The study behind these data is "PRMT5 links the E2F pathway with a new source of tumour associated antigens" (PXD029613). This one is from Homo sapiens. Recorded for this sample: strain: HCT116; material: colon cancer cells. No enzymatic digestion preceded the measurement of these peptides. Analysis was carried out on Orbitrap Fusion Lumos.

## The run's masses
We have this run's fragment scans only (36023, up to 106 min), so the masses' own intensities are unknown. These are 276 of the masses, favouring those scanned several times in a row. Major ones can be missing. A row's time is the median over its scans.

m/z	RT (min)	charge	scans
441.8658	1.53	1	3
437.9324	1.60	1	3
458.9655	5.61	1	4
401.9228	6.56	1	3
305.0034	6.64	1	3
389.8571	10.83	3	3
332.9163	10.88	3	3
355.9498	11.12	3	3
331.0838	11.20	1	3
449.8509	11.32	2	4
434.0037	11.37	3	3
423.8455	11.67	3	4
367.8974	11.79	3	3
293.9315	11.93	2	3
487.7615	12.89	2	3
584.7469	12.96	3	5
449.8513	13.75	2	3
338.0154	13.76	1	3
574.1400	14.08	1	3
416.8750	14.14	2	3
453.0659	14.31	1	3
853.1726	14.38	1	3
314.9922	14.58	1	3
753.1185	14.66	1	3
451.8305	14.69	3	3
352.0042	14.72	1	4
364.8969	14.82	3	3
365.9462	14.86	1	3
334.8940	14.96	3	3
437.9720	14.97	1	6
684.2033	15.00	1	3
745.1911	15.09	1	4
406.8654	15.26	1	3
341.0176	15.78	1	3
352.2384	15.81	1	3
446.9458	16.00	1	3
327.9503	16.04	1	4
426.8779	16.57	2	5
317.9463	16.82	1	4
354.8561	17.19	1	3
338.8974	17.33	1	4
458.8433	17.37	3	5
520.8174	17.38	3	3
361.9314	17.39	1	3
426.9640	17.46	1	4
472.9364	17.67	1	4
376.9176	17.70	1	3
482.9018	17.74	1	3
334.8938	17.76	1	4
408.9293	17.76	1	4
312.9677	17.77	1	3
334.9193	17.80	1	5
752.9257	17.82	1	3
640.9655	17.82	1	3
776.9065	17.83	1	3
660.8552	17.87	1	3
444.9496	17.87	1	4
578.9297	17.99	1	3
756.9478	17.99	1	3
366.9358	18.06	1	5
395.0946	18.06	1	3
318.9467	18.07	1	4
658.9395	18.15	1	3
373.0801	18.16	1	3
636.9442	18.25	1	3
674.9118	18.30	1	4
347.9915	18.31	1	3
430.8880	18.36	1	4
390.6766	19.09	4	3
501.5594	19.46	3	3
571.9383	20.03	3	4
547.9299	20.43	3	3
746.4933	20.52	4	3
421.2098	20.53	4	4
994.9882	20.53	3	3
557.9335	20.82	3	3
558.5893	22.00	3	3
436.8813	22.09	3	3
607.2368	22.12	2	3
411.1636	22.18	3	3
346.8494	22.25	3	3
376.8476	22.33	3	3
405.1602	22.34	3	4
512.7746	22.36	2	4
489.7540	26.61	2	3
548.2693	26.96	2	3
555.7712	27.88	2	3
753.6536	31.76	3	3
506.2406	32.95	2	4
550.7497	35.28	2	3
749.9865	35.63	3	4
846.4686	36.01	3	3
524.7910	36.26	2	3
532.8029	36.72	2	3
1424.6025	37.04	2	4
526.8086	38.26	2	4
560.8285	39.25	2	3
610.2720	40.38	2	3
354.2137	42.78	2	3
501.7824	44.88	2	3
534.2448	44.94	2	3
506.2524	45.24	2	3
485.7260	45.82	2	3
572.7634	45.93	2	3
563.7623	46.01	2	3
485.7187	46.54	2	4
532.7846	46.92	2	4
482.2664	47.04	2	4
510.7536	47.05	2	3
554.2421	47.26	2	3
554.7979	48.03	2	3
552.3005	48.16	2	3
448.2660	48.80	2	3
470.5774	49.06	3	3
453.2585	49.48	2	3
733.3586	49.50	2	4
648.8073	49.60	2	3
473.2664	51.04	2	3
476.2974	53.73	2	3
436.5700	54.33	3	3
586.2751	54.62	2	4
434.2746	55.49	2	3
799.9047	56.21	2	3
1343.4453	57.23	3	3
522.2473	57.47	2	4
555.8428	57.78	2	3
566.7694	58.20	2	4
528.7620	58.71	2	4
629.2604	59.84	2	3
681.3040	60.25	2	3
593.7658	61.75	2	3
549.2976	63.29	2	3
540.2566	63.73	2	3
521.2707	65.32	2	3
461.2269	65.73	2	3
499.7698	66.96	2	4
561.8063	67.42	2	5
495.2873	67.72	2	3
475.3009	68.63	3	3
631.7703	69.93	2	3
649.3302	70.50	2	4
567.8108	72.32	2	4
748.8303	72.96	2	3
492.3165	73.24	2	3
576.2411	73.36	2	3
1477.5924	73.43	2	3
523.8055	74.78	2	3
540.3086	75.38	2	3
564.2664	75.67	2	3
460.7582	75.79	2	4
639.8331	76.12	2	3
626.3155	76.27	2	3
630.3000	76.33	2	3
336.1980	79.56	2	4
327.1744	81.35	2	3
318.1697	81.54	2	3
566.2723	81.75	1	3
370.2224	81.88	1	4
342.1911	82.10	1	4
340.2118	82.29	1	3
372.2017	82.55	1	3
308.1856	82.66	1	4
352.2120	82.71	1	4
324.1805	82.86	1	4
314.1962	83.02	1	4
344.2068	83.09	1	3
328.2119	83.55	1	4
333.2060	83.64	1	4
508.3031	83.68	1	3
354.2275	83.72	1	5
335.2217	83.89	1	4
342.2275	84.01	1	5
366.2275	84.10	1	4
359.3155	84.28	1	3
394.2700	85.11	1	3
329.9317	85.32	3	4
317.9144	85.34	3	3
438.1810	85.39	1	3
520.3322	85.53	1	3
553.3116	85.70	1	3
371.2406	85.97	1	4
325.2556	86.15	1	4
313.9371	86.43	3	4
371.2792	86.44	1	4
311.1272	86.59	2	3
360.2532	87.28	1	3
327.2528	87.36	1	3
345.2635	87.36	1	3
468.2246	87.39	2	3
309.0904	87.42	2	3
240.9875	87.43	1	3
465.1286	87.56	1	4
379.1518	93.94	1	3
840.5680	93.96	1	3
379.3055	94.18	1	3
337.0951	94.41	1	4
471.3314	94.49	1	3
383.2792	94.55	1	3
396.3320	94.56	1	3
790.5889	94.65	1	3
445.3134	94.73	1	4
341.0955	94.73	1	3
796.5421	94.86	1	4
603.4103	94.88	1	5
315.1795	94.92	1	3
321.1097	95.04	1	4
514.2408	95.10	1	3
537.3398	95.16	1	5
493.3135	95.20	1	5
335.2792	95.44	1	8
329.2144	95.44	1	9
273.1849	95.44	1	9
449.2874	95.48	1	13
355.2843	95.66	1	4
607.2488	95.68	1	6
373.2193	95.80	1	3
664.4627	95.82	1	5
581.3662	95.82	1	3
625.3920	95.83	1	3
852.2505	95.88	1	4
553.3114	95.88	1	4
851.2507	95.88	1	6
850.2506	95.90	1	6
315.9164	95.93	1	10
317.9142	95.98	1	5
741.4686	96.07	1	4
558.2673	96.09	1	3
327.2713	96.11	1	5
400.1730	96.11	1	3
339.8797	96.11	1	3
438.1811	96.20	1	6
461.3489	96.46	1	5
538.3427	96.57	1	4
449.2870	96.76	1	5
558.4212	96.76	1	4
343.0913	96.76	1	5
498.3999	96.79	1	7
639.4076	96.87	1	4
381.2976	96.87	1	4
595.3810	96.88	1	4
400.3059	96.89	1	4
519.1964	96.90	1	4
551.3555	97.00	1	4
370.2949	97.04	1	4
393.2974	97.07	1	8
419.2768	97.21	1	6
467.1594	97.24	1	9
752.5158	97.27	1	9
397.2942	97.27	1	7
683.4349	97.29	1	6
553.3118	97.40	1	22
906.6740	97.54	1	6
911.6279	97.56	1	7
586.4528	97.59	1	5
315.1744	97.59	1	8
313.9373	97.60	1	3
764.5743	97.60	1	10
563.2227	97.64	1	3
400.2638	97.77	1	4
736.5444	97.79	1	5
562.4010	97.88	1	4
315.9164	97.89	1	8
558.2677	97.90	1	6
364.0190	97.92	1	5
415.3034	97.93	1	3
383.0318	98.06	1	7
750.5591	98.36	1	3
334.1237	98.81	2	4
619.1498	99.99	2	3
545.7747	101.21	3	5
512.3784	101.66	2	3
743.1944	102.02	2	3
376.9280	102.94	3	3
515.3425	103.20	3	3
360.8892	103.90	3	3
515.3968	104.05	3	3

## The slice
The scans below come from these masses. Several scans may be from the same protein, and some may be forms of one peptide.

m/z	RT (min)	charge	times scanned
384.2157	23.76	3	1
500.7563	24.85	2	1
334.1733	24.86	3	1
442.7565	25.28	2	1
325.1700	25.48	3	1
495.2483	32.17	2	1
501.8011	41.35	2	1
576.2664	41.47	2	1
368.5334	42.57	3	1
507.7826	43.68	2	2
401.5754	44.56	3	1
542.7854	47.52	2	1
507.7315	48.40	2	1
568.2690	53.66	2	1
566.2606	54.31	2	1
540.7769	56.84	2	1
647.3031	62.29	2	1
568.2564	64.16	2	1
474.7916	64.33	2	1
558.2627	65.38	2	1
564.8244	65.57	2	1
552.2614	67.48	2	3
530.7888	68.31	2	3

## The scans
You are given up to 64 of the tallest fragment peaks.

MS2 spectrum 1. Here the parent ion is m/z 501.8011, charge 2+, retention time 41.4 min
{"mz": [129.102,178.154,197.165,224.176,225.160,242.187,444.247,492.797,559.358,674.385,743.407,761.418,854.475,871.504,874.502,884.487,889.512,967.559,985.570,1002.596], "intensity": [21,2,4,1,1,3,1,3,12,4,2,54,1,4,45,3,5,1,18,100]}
Top hit: KLSDSRIAL
Confidence: 0.99
Alternative assignments: none found
From: Protein FRG1 (FRG1, Q14331)
Annotated peaks: b2-H2O at 224.176 | b2-NH3 at 225.160 | b2 at 242.187 | b4 at 444.247 | prec-H2O²⁺ at 492.797 | y5 at 559.358 | y6 at 674.385 | y7-H2O at 743.407 | y7 at 761.418 | b8-NH3 at 854.475 | b8 at 871.504 | y8 at 874.502 | prec at 1002.596

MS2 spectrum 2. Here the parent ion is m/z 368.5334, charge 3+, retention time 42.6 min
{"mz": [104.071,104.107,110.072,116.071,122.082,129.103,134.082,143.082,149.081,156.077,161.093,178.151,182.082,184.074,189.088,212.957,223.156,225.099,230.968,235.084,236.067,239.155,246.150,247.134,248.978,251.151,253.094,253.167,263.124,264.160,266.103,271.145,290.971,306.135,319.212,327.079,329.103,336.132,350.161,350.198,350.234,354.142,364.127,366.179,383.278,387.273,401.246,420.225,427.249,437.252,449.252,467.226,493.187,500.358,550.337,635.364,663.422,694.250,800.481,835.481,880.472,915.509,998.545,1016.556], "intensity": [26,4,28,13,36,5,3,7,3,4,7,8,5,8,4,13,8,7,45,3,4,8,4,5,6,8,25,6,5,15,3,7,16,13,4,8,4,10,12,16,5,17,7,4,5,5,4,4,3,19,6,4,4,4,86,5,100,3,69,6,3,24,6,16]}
Top hit: STDHIIRVY
Confidence: 0.99
Alternative assignments: none found
From: PH-interacting protein (PHIP, Q8WWQ0)
Annotated peaks: immonium H at 110.072 | a2 at 161.093 | y1 at 182.082 | b2 at 189.088 | internal HI-CO at 223.156 | internal DH-CO at 225.099 | internal HI at 251.151 | internal DH at 253.094 | internal TDH-H2O at 336.132 | internal TDH at 354.142 | internal DHI at 366.179 | internal IIR at 383.278 | y3-NH3 at 420.225 | y3 at 437.252 | y7-H2O²⁺ at 449.252 | internal TDHI at 467.226 | y4 at 550.337 | y5 at 663.422 | y6 at 800.481 | y7 at 915.509 | y8-H2O at 998.545 | y8 at 1016.556

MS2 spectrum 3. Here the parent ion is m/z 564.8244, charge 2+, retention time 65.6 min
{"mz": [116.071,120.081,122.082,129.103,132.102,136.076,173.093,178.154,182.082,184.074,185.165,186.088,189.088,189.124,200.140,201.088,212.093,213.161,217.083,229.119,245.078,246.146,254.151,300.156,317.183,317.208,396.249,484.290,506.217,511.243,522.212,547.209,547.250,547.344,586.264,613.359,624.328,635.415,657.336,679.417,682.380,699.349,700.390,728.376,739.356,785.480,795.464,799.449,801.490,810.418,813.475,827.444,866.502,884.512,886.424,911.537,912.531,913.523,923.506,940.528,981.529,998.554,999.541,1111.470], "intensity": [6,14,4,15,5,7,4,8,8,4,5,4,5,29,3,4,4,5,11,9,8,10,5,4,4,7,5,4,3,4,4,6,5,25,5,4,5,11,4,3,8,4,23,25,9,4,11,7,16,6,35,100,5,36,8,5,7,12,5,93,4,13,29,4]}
Top hit: KLWNDAVIVA
Confidence: 0.90
Alternative assignments: none found
From: Tetratricopeptide repeat protein 17 (TTC17, Q96AE7)
Annotated peaks: y2 at 189.124 | b5 at 657.336 | b6 at 728.376 | a7 at 799.449 | b7-NH3 at 810.418 | b7 at 827.444 | a8 at 912.531 | b8-NH3 at 923.506 | b8 at 940.528
Likely interfering peptide: DEFDLFAHH, 2+, precursor 565.75. Ions: b2 at 245.078 | y4 at 511.243 | y5 at 624.328 | y6 at 739.356 | y7 at 886.424

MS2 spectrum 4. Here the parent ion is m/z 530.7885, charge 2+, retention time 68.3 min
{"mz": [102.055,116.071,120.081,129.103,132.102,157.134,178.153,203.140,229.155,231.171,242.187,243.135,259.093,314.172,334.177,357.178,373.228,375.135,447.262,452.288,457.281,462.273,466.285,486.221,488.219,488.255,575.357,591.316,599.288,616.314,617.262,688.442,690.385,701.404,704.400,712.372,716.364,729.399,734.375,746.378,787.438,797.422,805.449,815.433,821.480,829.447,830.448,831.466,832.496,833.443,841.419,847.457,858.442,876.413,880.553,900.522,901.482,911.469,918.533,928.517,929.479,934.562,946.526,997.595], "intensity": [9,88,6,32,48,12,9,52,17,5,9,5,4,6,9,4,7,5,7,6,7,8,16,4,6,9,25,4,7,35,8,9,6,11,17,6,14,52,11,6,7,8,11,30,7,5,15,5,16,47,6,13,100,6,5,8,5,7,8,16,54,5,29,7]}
Top hit: KLMDQLEAL
Confidence: 0.99
Alternative assignments: none found
From: Vacuolar protein sorting-associated protein VTA1 homolog (VTA1, Q9NP79)
Annotated peaks: immonium E at 102.055 | y1 at 132.102 | y2 at 203.140 | b2 at 242.187 | y3-H2O at 314.172 | internal DQL at 357.178 | b3 at 373.228 | internal MDQ at 375.135 | internal DQLE at 486.221 | internal LMDQ at 488.219 | b4 at 488.255 | b5-NH3 at 599.288 | b5 at 616.314 | a6 at 701.404 | b6-NH3 at 712.372 | b6 at 729.399 | a7 at 830.448 | b7-NH3 at 841.419 | b7 at 858.442 | a8 at 901.482 | b8-H2O at 911.469 | b8 at 929.479

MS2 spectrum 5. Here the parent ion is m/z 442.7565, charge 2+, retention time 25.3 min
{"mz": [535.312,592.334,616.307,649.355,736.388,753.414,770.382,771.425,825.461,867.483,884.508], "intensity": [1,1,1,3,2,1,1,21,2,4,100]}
Top hit: RRAPAGGSL
Confidence: 0.60
Alternative assignments: none found
From: Large subunit GTPase 1 homolog (LSG1, Q9H089), if the peptide is right
Annotated peaks: b5-NH3 at 535.312 | b6-NH3 at 592.334 | b7-NH3 at 649.355 | b8-NH3 at 736.388 | b8 at 753.414 | prec at 884.508

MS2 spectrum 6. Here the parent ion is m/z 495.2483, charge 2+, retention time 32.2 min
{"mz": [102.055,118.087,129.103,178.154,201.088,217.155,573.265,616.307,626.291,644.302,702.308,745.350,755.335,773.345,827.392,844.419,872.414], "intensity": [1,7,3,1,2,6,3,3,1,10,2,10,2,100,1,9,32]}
Top hit: AERESAEVV
Confidence: 0.99
Alternative assignments: none found
From: Testis-specific Y-encoded-like protein 1 (TSPYL1, Q9H0U9)
Annotated peaks: immonium E at 102.055 | y1 at 118.087 | b2 at 201.088 | y2 at 217.155 | b5 at 573.265 | a6 at 616.307 | b6-H2O at 626.291 | b6 at 644.302 | a7 at 745.350 | b7-H2O at 755.335 | b7 at 773.345 | a8 at 844.419 | b8 at 872.414

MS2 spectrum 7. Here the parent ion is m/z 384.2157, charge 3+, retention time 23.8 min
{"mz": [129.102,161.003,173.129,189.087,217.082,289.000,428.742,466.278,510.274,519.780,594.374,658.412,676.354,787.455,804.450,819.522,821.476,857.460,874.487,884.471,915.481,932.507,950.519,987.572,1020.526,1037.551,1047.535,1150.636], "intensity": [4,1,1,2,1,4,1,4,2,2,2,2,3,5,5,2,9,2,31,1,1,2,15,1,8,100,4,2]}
Top hit: LSEKQRARY
Confidence: 0.90
Alternative assignments: none found
From: Histone-lysine N-methyltransferase NSD2 (NSD2, O96028)
Annotated peaks: a2 at 173.129 | internal SE-CO at 189.087 | internal SE at 217.082 | y8-H2O²⁺ at 510.274 | y5-NH3 at 676.354 | y6-NH3 at 804.450 | y6 at 821.476 | y7-H2O at 932.507 | y7 at 950.519 | y8-NH3 at 1020.526 | y8 at 1037.551 | prec at 1150.636

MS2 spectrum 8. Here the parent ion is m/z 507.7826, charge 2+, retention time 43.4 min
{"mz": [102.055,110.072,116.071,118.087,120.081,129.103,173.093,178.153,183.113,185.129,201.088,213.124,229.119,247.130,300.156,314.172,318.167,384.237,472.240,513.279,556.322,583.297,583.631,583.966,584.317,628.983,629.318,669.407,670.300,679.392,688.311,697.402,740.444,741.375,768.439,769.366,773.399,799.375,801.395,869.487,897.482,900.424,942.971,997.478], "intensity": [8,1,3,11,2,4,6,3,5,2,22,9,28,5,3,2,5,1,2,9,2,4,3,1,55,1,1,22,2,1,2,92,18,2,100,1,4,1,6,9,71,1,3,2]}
Top hit: RVQEAIAEV
Confidence: 0.99
Alternative assignments: none found
From: Glycerol-3-phosphate acyltransferase 1, mitochondrial (GPAM, Q9HCL2)
Annotated peaks: immonium E at 102.055 | y1 at 118.087 | internal EA-CO at 173.093 | internal AI at 185.129 | internal EA at 201.088 | y2-H2O at 229.119 | y2 at 247.130 | y3-H2O at 300.156 | internal EAI at 314.172 | y3 at 318.167 | b3 at 384.237 | b4 at 513.279 | a5 at 556.322 | b5 at 584.317 | a6 at 669.407 | b6-H2O at 679.392 | b6 at 697.402 | a7 at 740.444 | y7-H2O at 741.375 | b7 at 768.439 | a8 at 869.487 | b8 at 897.482

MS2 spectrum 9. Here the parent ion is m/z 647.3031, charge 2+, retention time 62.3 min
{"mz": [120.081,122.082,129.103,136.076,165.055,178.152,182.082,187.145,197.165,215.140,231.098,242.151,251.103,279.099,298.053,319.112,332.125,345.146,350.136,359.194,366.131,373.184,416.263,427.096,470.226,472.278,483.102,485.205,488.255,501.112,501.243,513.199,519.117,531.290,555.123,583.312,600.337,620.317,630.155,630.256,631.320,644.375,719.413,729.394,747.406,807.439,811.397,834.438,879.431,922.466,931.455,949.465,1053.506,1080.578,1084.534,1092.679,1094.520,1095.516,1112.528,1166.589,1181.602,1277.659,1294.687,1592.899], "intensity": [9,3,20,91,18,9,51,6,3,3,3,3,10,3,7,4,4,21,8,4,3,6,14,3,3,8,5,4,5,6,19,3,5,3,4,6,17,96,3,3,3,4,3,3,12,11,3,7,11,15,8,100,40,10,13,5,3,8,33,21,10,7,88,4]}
Top hit: KTELQFSDYY
Confidence: 0.99
Alternative assignments: none found
From: N-alpha-acetyltransferase 25, NatB auxiliary subunit (NAA25, Q14CX7)
Annotated peaks: immonium F at 120.081 | immonium Y at 136.076 | y1 at 182.082 | internal TE at 231.098 | internal LQ at 242.151 | internal DY-CO at 251.103 | internal DY at 279.099 | internal FSD-H2O at 332.125 | y2 at 345.146 | internal FSD at 350.136 | b3 at 359.194 | internal SDY at 366.131 | b4 at 472.278 | internal FSDY at 513.199 | b5-NH3 at 583.312 | b5 at 600.337 | a6 at 719.413 | b6-H2O at 729.394 | b6 at 747.406 | b7 at 834.438 | b8-H2O at 931.455 | b8 at 949.465 | a9 at 1084.534 | b9-H2O at 1094.520 | b9 at 1112.528
Likely interfering peptide: KLMDYIDQRI, 2+, precursor 647.85. Ions: y3 at 416.263 | b4 at 488.255 | y4 at 531.290 | y5 at 644.375 | y6 at 807.439 | b7 at 879.431 | y7 at 922.466 | y8 at 1053.506 | y9 at 1166.589

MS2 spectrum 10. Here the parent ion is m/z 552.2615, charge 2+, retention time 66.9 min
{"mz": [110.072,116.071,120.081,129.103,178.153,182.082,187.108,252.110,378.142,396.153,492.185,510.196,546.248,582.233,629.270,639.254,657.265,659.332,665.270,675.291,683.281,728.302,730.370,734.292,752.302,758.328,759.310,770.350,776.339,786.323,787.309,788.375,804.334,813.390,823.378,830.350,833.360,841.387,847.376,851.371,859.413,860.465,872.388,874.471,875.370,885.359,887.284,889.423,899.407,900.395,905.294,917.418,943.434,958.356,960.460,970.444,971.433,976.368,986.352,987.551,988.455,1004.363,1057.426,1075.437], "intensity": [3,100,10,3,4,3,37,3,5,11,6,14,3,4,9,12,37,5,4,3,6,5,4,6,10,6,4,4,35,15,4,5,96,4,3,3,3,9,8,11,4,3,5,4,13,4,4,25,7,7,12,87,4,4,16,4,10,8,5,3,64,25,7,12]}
Top hit: EEHNFFLAP
Confidence: 0.99
Alternative assignments: none found
From: Nibrin (NBN, O60934)
Annotated peaks: immonium H at 110.072 | y1 at 116.071 | immonium F at 120.081 | y2 at 187.108 | internal HN at 252.110 | b3-H2O at 378.142 | b3 at 396.153 | b4-H2O at 492.185 | b4 at 510.196 | internal HNFF at 546.248 | a5 at 629.270 | b5-H2O at 639.254 | b5 at 657.265 | a6 at 776.339 | b6-H2O at 786.323 | b6-NH3 at 787.309 | b6 at 804.334 | a7 at 889.423 | b7-H2O at 899.407 | b7-NH3 at 900.395 | b7 at 917.418 | a8 at 960.460 | b8-H2O at 970.444 | b8-NH3 at 971.433 | b8 at 988.455

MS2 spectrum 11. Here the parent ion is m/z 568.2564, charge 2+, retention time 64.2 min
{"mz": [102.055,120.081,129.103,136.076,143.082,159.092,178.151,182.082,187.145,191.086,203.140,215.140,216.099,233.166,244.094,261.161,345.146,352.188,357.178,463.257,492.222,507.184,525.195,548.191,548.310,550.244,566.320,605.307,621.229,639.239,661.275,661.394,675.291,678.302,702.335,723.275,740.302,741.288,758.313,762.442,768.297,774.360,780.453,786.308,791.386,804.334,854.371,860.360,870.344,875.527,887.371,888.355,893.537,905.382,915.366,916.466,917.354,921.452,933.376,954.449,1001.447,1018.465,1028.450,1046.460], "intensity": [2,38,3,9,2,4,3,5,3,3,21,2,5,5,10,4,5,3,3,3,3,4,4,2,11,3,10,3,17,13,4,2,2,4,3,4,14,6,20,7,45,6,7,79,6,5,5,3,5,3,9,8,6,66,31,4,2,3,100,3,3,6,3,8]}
Top hit: EEEHNFFLA
Confidence: 0.99
Alternative assignments: none found
From: Nibrin (NBN, O60934)
Annotated peaks: a1 at 102.055 | immonium F at 120.081 | y2 at 203.140 | internal FL-CO at 233.166 | internal FL at 261.161 | b4-H2O at 507.184 | b4 at 525.195 | b5-H2O at 621.229 | b5 at 639.239 | a6 at 758.313 | b6-H2O at 768.297 | b6 at 786.308 | a7 at 905.382 | b7-H2O at 915.366 | b7 at 933.376 | a8 at 1018.465 | b8-H2O at 1028.450 | b8 at 1046.460

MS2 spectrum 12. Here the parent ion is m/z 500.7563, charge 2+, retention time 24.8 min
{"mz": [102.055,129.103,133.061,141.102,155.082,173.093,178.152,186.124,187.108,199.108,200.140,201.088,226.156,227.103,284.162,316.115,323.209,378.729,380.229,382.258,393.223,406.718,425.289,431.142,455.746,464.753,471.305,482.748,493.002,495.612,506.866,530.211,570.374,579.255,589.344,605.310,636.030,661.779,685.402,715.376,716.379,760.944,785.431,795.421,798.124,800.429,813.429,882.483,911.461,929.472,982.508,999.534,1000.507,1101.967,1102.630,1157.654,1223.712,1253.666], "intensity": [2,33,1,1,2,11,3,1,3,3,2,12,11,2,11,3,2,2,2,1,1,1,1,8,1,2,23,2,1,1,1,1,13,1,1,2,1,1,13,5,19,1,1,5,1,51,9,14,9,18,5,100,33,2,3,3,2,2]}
Top hit: AEDDVPRKA
Confidence: 0.99
Alternative assignments: none found
From: Transcription elongation factor A protein-like 4 (TCEAL4, Q96EI5)
Annotated peaks: immonium E at 102.055 | a2 at 173.093 | y2-H2O at 200.140 | b2 at 201.088 | b3 at 316.115 | internal PRK at 382.258 | b4 at 431.142 | y4 at 471.305 | b5 at 530.211 | y5 at 570.374 | y6 at 685.402 | y7 at 800.429 | b8 at 911.461 | y8 at 929.472 | prec at 1000.507

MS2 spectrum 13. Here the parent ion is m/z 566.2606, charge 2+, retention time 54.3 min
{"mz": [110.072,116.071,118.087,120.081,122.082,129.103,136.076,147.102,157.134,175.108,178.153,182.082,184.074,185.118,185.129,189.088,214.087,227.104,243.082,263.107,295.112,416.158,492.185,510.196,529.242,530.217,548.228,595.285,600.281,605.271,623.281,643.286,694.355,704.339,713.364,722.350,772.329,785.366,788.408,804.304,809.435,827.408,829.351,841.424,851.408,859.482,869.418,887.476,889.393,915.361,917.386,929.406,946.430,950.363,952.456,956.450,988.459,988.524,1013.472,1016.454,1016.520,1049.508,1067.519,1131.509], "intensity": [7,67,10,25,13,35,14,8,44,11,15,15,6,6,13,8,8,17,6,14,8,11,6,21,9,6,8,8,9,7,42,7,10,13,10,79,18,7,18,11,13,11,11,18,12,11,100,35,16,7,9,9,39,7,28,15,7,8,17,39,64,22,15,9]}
Top hit: EEHNIVFM[Oxidation]P
Confidence: 0.99
Alternative assignments: none found
From: Tuftelin-interacting protein 11 (TFIP11, Q9UBB9)
Annotated peaks: immonium H at 110.072 | y1 at 116.071 | immonium F at 120.081 | y2 at 263.107 | b4-H2O at 492.185 | b4 at 510.196 | a5 at 595.285 | b5-H2O at 605.271 | b5 at 623.281 | a6 at 694.355 | b6-H2O at 704.339 | b6 at 722.350 | y7-CH4SO at 809.435 | a7 at 841.424 | b7-H2O at 851.408 | b7 at 869.418 | b8-CH4SO at 952.456 | a8 at 988.459 | b8 at 1016.454

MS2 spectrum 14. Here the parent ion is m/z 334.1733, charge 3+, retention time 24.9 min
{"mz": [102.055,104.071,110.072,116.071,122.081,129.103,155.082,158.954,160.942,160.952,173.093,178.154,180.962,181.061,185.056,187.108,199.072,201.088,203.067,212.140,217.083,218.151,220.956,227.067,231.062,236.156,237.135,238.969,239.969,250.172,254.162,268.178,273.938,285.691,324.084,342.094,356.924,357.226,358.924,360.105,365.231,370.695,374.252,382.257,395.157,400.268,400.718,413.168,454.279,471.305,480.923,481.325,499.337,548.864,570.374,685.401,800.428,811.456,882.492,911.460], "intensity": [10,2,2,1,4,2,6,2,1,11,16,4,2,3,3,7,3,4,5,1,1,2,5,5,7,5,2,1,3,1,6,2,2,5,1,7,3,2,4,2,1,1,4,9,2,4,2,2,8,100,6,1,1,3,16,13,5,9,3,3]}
Same neutral mass as scan 12, at another charge and at about the same time. Shared peaks include that scan's b2, b8, y4, y5, y6 and y7.
Top hit: AEDDVPRKA
Confidence: 0.99
Alternative assignments: none found
From: Transcription elongation factor A protein-like 4 (TCEAL4, Q96EI5)
Annotated peaks: immonium E at 102.055 | a2 at 173.093 | b2 at 201.088 | internal DD-CO at 203.067 | y2 at 218.151 | internal DD at 231.062 | y4²⁺ at 236.156 | internal PR at 254.162 | y5²⁺ at 285.691 | internal EDD-H2O at 342.094 | y3-NH3 at 357.226 | internal EDD at 360.105 | y3 at 374.252 | internal PRK at 382.257 | y7²⁺ at 400.718 | y4-NH3 at 454.279 | y4 at 471.305 | internal VPRK at 481.325 | y5 at 570.374 | y6 at 685.401 | y7 at 800.428 | b8 at 911.460

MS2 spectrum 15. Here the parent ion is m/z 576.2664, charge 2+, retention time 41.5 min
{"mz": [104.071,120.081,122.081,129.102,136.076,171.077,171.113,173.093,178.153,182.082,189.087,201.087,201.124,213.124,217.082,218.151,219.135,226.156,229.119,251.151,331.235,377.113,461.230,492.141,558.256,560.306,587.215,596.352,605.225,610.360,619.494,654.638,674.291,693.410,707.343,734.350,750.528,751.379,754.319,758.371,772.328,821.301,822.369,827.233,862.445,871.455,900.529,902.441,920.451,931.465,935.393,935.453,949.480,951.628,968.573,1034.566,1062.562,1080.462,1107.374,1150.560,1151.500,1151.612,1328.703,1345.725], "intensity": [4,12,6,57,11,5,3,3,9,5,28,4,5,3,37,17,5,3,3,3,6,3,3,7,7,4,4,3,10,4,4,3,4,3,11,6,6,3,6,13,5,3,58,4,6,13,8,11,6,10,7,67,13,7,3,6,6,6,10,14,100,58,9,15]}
Top hit: SEIDM[Oxidation]NDIKA
Confidence: 0.99
Alternative assignments: none found
From: Annexin A1 (ANXA1, P04083)
Annotated peaks: a2 at 189.087 | y2-NH3 at 201.124 | b2 at 217.082 | y2 at 218.151 | y3 at 331.235 | internal DM[Oxidation]N at 377.113 | internal DM[Oxidation]ND at 492.141 | y5 at 560.306 | y6 at 707.343 | y7-CH4SO at 758.371 | b7 at 821.301 | y7 at 822.369 | y8-CH4SO at 871.455 | y8 at 935.453

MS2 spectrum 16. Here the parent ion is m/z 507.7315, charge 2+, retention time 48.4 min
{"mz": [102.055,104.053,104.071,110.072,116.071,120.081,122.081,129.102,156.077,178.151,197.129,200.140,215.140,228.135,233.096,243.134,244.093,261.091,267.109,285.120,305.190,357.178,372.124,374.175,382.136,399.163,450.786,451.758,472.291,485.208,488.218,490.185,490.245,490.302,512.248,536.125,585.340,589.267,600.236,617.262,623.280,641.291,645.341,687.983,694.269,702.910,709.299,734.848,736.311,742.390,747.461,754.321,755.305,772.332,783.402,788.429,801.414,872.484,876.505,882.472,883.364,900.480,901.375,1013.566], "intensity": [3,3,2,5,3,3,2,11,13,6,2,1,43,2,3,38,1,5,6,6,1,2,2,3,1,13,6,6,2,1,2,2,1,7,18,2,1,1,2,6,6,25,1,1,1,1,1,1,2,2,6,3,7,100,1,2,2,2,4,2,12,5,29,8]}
Top hit: LEMELNEH
Confidence: 0.99
Alternative assignments: none found
From: Prefoldin subunit 2 (PFDN2, Q9UHV9)
Annotated peaks: immonium E at 102.055 | immonium M at 104.053 | immonium H at 110.072 | y1 at 156.077 | internal LN-CO at 200.140 | a2 at 215.140 | internal LN at 228.135 | internal EM-CO at 233.096 | b2 at 243.134 | internal NE at 244.093 | internal EM at 261.091 | y2-H2O at 267.109 | y2 at 285.120 | internal ELN at 357.178 | b3 at 374.175 | y3-NH3 at 382.136 | y3 at 399.163 | b4-H2O at 485.208 | internal MELN at 488.218 | y4 at 512.248 | y5-H2O at 623.280 | y5 at 641.291 | y6-H2O at 754.321 | y6-NH3 at 755.305 | y6 at 772.332 | y7-H2O at 883.364 | y7 at 901.375

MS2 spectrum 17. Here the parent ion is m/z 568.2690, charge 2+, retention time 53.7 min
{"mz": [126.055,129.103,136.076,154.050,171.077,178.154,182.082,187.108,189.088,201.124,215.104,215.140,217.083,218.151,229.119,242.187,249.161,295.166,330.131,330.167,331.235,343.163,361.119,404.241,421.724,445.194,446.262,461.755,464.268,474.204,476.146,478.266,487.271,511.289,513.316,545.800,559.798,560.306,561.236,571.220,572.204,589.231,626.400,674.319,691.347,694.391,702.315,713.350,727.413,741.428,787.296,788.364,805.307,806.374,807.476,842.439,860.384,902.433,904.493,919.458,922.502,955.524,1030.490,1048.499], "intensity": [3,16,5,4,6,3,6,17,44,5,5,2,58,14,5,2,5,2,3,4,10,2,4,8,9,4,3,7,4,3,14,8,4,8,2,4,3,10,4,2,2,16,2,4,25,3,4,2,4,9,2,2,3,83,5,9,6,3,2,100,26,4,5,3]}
Against scan 15, this peptide measures about 15.99 Da lighter. The peaks in common include scan 15's b2, y2, y3 and y5. Moved by the same mass: that scan's b7 to 805.307, y6 to 691.347, y7 to 806.374, y8 to 919.458.
Top hit: SEIDMNDIKA
Confidence: 0.99
Alternative assignments: none found
From: Annexin A1 (ANXA1, P04083)
Annotated peaks: a2 at 189.088 | y2-NH3 at 201.124 | b2 at 217.083 | y2 at 218.151 | internal ID at 229.119 | internal IK at 242.187 | b3 at 330.167 | y3 at 331.235 | internal NDI at 343.163 | internal DMN at 361.119 | b4 at 445.194 | y4 at 446.262 | internal IDMN at 474.204 | internal DMND at 476.146 | y5 at 560.306 | y6-NH3 at 674.319 | y6 at 691.347 | b7-H2O at 787.296 | y7-H2O at 788.364 | b7 at 805.307 | y7 at 806.374 | y8-NH3 at 902.433 | y8 at 919.458 | y9-H2O at 1030.490 | y9 at 1048.499
Likely interfering peptide: DVDIRKDLY, 2+, precursor 568.80. Ions: y1 at 182.082 | b2 at 215.104 | y2 at 295.166 | b3 at 330.131 | y5 at 694.391 | b6 at 727.413 | y6 at 807.476 | b7 at 842.439 | y7 at 922.502 | b8 at 955.524

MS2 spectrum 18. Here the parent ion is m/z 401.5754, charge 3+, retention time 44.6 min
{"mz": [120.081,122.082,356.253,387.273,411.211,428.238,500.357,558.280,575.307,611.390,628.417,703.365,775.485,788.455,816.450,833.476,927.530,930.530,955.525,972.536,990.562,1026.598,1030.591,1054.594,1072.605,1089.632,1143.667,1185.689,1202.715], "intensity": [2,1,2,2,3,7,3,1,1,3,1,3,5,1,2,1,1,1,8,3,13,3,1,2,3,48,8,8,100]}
Top hit: RRDFQIRVL
Confidence: 0.99
Alternative assignments: none found
From: Myb-binding protein 1A (MYBBP1A, Q9BQG0)
Annotated peaks: immonium F at 120.081 | y3 at 387.273 | b3-NH3 at 411.211 | b3 at 428.238 | y4 at 500.357 | b4-NH3 at 558.280 | b4 at 575.307 | y5-NH3 at 611.390 | y5 at 628.417 | b5 at 703.365 | y6 at 775.485 | a6 at 788.455 | b6 at 816.450 | b7-NH3 at 955.525 | b8-NH3 at 1054.594 | prec at 1202.715

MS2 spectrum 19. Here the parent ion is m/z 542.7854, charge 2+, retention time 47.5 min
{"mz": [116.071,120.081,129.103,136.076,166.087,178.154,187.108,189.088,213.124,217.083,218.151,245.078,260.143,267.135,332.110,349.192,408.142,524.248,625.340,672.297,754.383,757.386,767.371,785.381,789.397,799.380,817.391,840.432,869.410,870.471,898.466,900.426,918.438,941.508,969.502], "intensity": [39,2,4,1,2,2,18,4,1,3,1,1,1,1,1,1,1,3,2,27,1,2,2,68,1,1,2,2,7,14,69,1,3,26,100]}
Top hit: SESRPDILAP
Confidence: 0.75
Alternative assignments: REQEELLAP, probability 0.15
Annotated peaks (best match): y1 at 116.071 | y2 at 187.108 | a2 at 189.088 | b2 at 217.083 | b6 at 672.297 | a7 at 757.386 | b7-H2O at 767.371 | b7 at 785.381 | a8 at 870.471 | b8 at 898.466 | a9 at 941.508 | b9 at 969.502

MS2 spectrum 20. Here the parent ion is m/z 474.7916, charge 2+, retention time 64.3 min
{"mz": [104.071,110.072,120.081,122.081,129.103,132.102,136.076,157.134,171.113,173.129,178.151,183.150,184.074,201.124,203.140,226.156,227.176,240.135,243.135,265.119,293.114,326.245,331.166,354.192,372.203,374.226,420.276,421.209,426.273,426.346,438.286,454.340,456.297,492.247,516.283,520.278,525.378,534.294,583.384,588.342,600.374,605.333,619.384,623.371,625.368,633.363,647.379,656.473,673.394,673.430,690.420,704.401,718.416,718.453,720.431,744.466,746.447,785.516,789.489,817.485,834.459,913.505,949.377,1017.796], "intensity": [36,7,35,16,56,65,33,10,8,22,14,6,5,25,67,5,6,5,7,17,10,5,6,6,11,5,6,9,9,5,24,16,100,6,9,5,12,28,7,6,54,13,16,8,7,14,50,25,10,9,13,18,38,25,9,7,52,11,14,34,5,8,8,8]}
Top hit: YEKILVAL
Confidence: 0.99
Alternative assignments: none found
From: Annexin A1 (ANXA1, P04083)
Annotated peaks: y1 at 132.102 | immonium Y at 136.076 | y2 at 203.140 | a2 at 265.119 | b2 at 293.114 | internal ILV at 326.245 | b3 at 421.209 | internal KILV at 454.340 | b4-H2O at 516.283 | b4 at 534.294 | a5 at 619.384 | b5 at 647.379 | y6 at 656.473 | a6 at 718.453 | b6 at 746.447 | y7 at 785.516 | a7 at 789.489 | b7 at 817.485

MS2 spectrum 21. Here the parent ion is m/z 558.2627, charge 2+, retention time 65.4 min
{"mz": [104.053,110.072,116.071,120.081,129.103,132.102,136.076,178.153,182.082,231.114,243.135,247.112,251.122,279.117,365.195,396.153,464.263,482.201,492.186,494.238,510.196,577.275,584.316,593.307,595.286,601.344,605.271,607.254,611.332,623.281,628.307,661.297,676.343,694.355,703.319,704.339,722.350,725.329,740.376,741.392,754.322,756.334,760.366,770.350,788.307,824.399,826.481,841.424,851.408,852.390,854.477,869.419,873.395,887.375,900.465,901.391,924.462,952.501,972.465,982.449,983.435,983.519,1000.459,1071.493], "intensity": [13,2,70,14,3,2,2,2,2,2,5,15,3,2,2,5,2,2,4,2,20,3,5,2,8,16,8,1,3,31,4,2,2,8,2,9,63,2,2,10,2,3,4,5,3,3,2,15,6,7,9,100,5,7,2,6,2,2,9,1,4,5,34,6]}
Against scan 13, this peptide measures about 16.00 Da lighter. The peaks in common include that scan's b4, b5, b6, b7 and y1. Moved by the same mass: that scan's b8 to 1000.459, y2 to 247.112.
Top hit: EEHNIVFMP
Confidence: 0.99
Alternative assignments: none found
From: Tuftelin-interacting protein 11 (TFIP11, Q9UBB9)
Annotated peaks: immonium M at 104.053 | immonium H at 110.072 | y1 at 116.071 | immonium F at 120.081 | y2 at 247.112 | internal FM-CO at 251.122 | internal FM at 279.117 | internal HNI at 365.195 | b3 at 396.153 | internal HNIV at 464.263 | a4 at 482.201 | b4-H2O at 492.186 | internal EHNI at 494.238 | b4 at 510.196 | a5 at 595.286 | b5-H2O at 605.271 | b5 at 623.281 | a6 at 694.355 | b6-H2O at 704.339 | b6 at 722.350 | a7 at 841.424 | b7-H2O at 851.408 | b7-NH3 at 852.390 | b7 at 869.419 | a8 at 972.465 | b8-H2O at 982.449 | b8-NH3 at 983.435 | b8 at 1000.459

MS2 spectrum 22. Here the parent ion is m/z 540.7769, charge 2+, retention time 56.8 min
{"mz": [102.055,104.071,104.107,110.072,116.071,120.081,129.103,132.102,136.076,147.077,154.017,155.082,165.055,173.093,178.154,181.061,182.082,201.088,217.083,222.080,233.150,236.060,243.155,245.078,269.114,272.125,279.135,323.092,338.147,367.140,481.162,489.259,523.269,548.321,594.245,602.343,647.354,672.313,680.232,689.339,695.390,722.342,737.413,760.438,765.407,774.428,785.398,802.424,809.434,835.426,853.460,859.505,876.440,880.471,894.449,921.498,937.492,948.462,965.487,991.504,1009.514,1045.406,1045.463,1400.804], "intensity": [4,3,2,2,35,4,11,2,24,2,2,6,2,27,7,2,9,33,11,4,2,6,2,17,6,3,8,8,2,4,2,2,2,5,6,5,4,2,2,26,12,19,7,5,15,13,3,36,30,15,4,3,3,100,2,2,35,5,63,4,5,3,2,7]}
Top hit: AEANFRIYP
Confidence: 0.99
Alternative assignments: none found
From: Homeobox protein Hox-A7 (HOXA7, P31268)
Annotated peaks: immonium E at 102.055 | y1 at 116.071 | immonium F at 120.081 | immonium Y at 136.076 | a2 at 173.093 | b2 at 201.088 | b3 at 272.125 | y2 at 279.135 | internal ANFR at 489.259 | y4 at 548.321 | b6-NH3 at 672.313 | b6 at 689.339 | y5 at 695.390 | a7 at 774.428 | b7-NH3 at 785.398 | b7 at 802.424 | y6 at 809.434 | y7 at 880.471 | a8 at 937.492 | b8-NH3 at 948.462 | b8 at 965.487 | y8-H2O at 991.504 | y8 at 1009.514

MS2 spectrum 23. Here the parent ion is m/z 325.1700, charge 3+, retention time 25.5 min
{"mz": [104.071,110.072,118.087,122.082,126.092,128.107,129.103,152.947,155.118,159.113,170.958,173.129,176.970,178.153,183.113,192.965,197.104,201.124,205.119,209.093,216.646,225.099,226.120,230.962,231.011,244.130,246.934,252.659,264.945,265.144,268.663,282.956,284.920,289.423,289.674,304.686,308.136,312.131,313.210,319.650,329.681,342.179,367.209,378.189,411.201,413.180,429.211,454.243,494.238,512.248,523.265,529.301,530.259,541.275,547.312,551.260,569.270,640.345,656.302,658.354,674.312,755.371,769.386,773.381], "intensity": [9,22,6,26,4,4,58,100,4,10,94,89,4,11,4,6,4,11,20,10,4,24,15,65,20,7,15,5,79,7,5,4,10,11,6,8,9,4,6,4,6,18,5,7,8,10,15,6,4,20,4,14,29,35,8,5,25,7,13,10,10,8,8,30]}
Top hit: SLDKTSHSV
Confidence: 0.99
Alternative assignments: none found
From: General transcription factor 3C polypeptide 1 (GTF3C1, Q12789)
Annotated peaks: immonium H at 110.072 | y1 at 118.087 | a2 at 173.129 | b2-H2O at 183.113 | b2 at 201.124 | y2 at 205.119 | internal SHS at 312.131 | y6²⁺ at 329.681 | y3 at 342.179 | y7-H2O²⁺ at 378.189 | y4-H2O at 411.201 | internal TSHS at 413.180 | y4 at 429.211 | internal KTSH at 454.243 | y5-H2O at 512.248 | y5 at 530.259 | y6-H2O at 640.345 | y6 at 658.354 | y7-H2O at 755.371 | b7 at 769.386 | y7 at 773.381

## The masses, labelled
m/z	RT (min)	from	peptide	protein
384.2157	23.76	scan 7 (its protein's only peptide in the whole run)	LSEKQRARY	NSD2 (rests on one peptide)
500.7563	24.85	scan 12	AEDDVPRKA	TCEAL4
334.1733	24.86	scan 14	AEDDVPRKA	TCEAL4
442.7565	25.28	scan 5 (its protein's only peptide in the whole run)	RRAPAGGSL (uncertain)	LSG1, if the peptide is right (rests on one peptide)
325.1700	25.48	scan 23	SLDKTSHSV	GTF3C1
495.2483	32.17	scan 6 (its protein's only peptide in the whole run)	AERESAEVV	TSPYL1 (rests on one peptide)
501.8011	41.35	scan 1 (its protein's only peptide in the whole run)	KLSDSRIAL	FRG1 (rests on one peptide)
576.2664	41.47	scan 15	SEIDM[Oxidation]NDIKA	ANXA1
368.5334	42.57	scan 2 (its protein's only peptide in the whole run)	STDHIIRVY	PHIP (rests on one peptide)
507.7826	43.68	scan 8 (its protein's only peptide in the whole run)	RVQEAIAEV	GPAM (rests on one peptide)
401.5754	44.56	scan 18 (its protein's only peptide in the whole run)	RRDFQIRVL	MYBBP1A (rests on one peptide)
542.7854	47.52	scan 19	SESRPDILAP (uncertain)	-
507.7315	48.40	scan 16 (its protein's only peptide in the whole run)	LEMELNEH	PFDN2 (rests on one peptide)
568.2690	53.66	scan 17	SEIDMNDIKA	ANXA1
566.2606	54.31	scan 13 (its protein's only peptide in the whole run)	EEHNIVFM[Oxidation]P	TFIP11 (rests on one peptide)
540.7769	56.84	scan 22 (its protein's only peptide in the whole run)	AEANFRIYP	HOXA7 (rests on one peptide)
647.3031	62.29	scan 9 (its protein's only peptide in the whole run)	KTELQFSDYY	NAA25 (rests on one peptide)
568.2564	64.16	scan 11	EEEHNFFLA	NBN
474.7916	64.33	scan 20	YEKILVAL	ANXA1
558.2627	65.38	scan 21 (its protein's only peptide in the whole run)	EEHNIVFMP	TFIP11 (rests on one peptide)
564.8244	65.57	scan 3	KLWNDAVIVA	TTC17
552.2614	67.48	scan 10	EEHNFFLAP	NBN
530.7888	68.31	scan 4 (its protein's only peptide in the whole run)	KLMDQLEAL	VTA1 (rests on one peptide)

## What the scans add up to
- Scans 10 and 11: 2 peptides of Nibrin (NBN, O60934). These scans cover residues 257-266 of its 754 residues.
- Scans 15, 17 and 20: 2 peptides of Annexin A1 (ANXA1, P04083). These scans cover residues 304-313 and 335-342 of its 346 residues.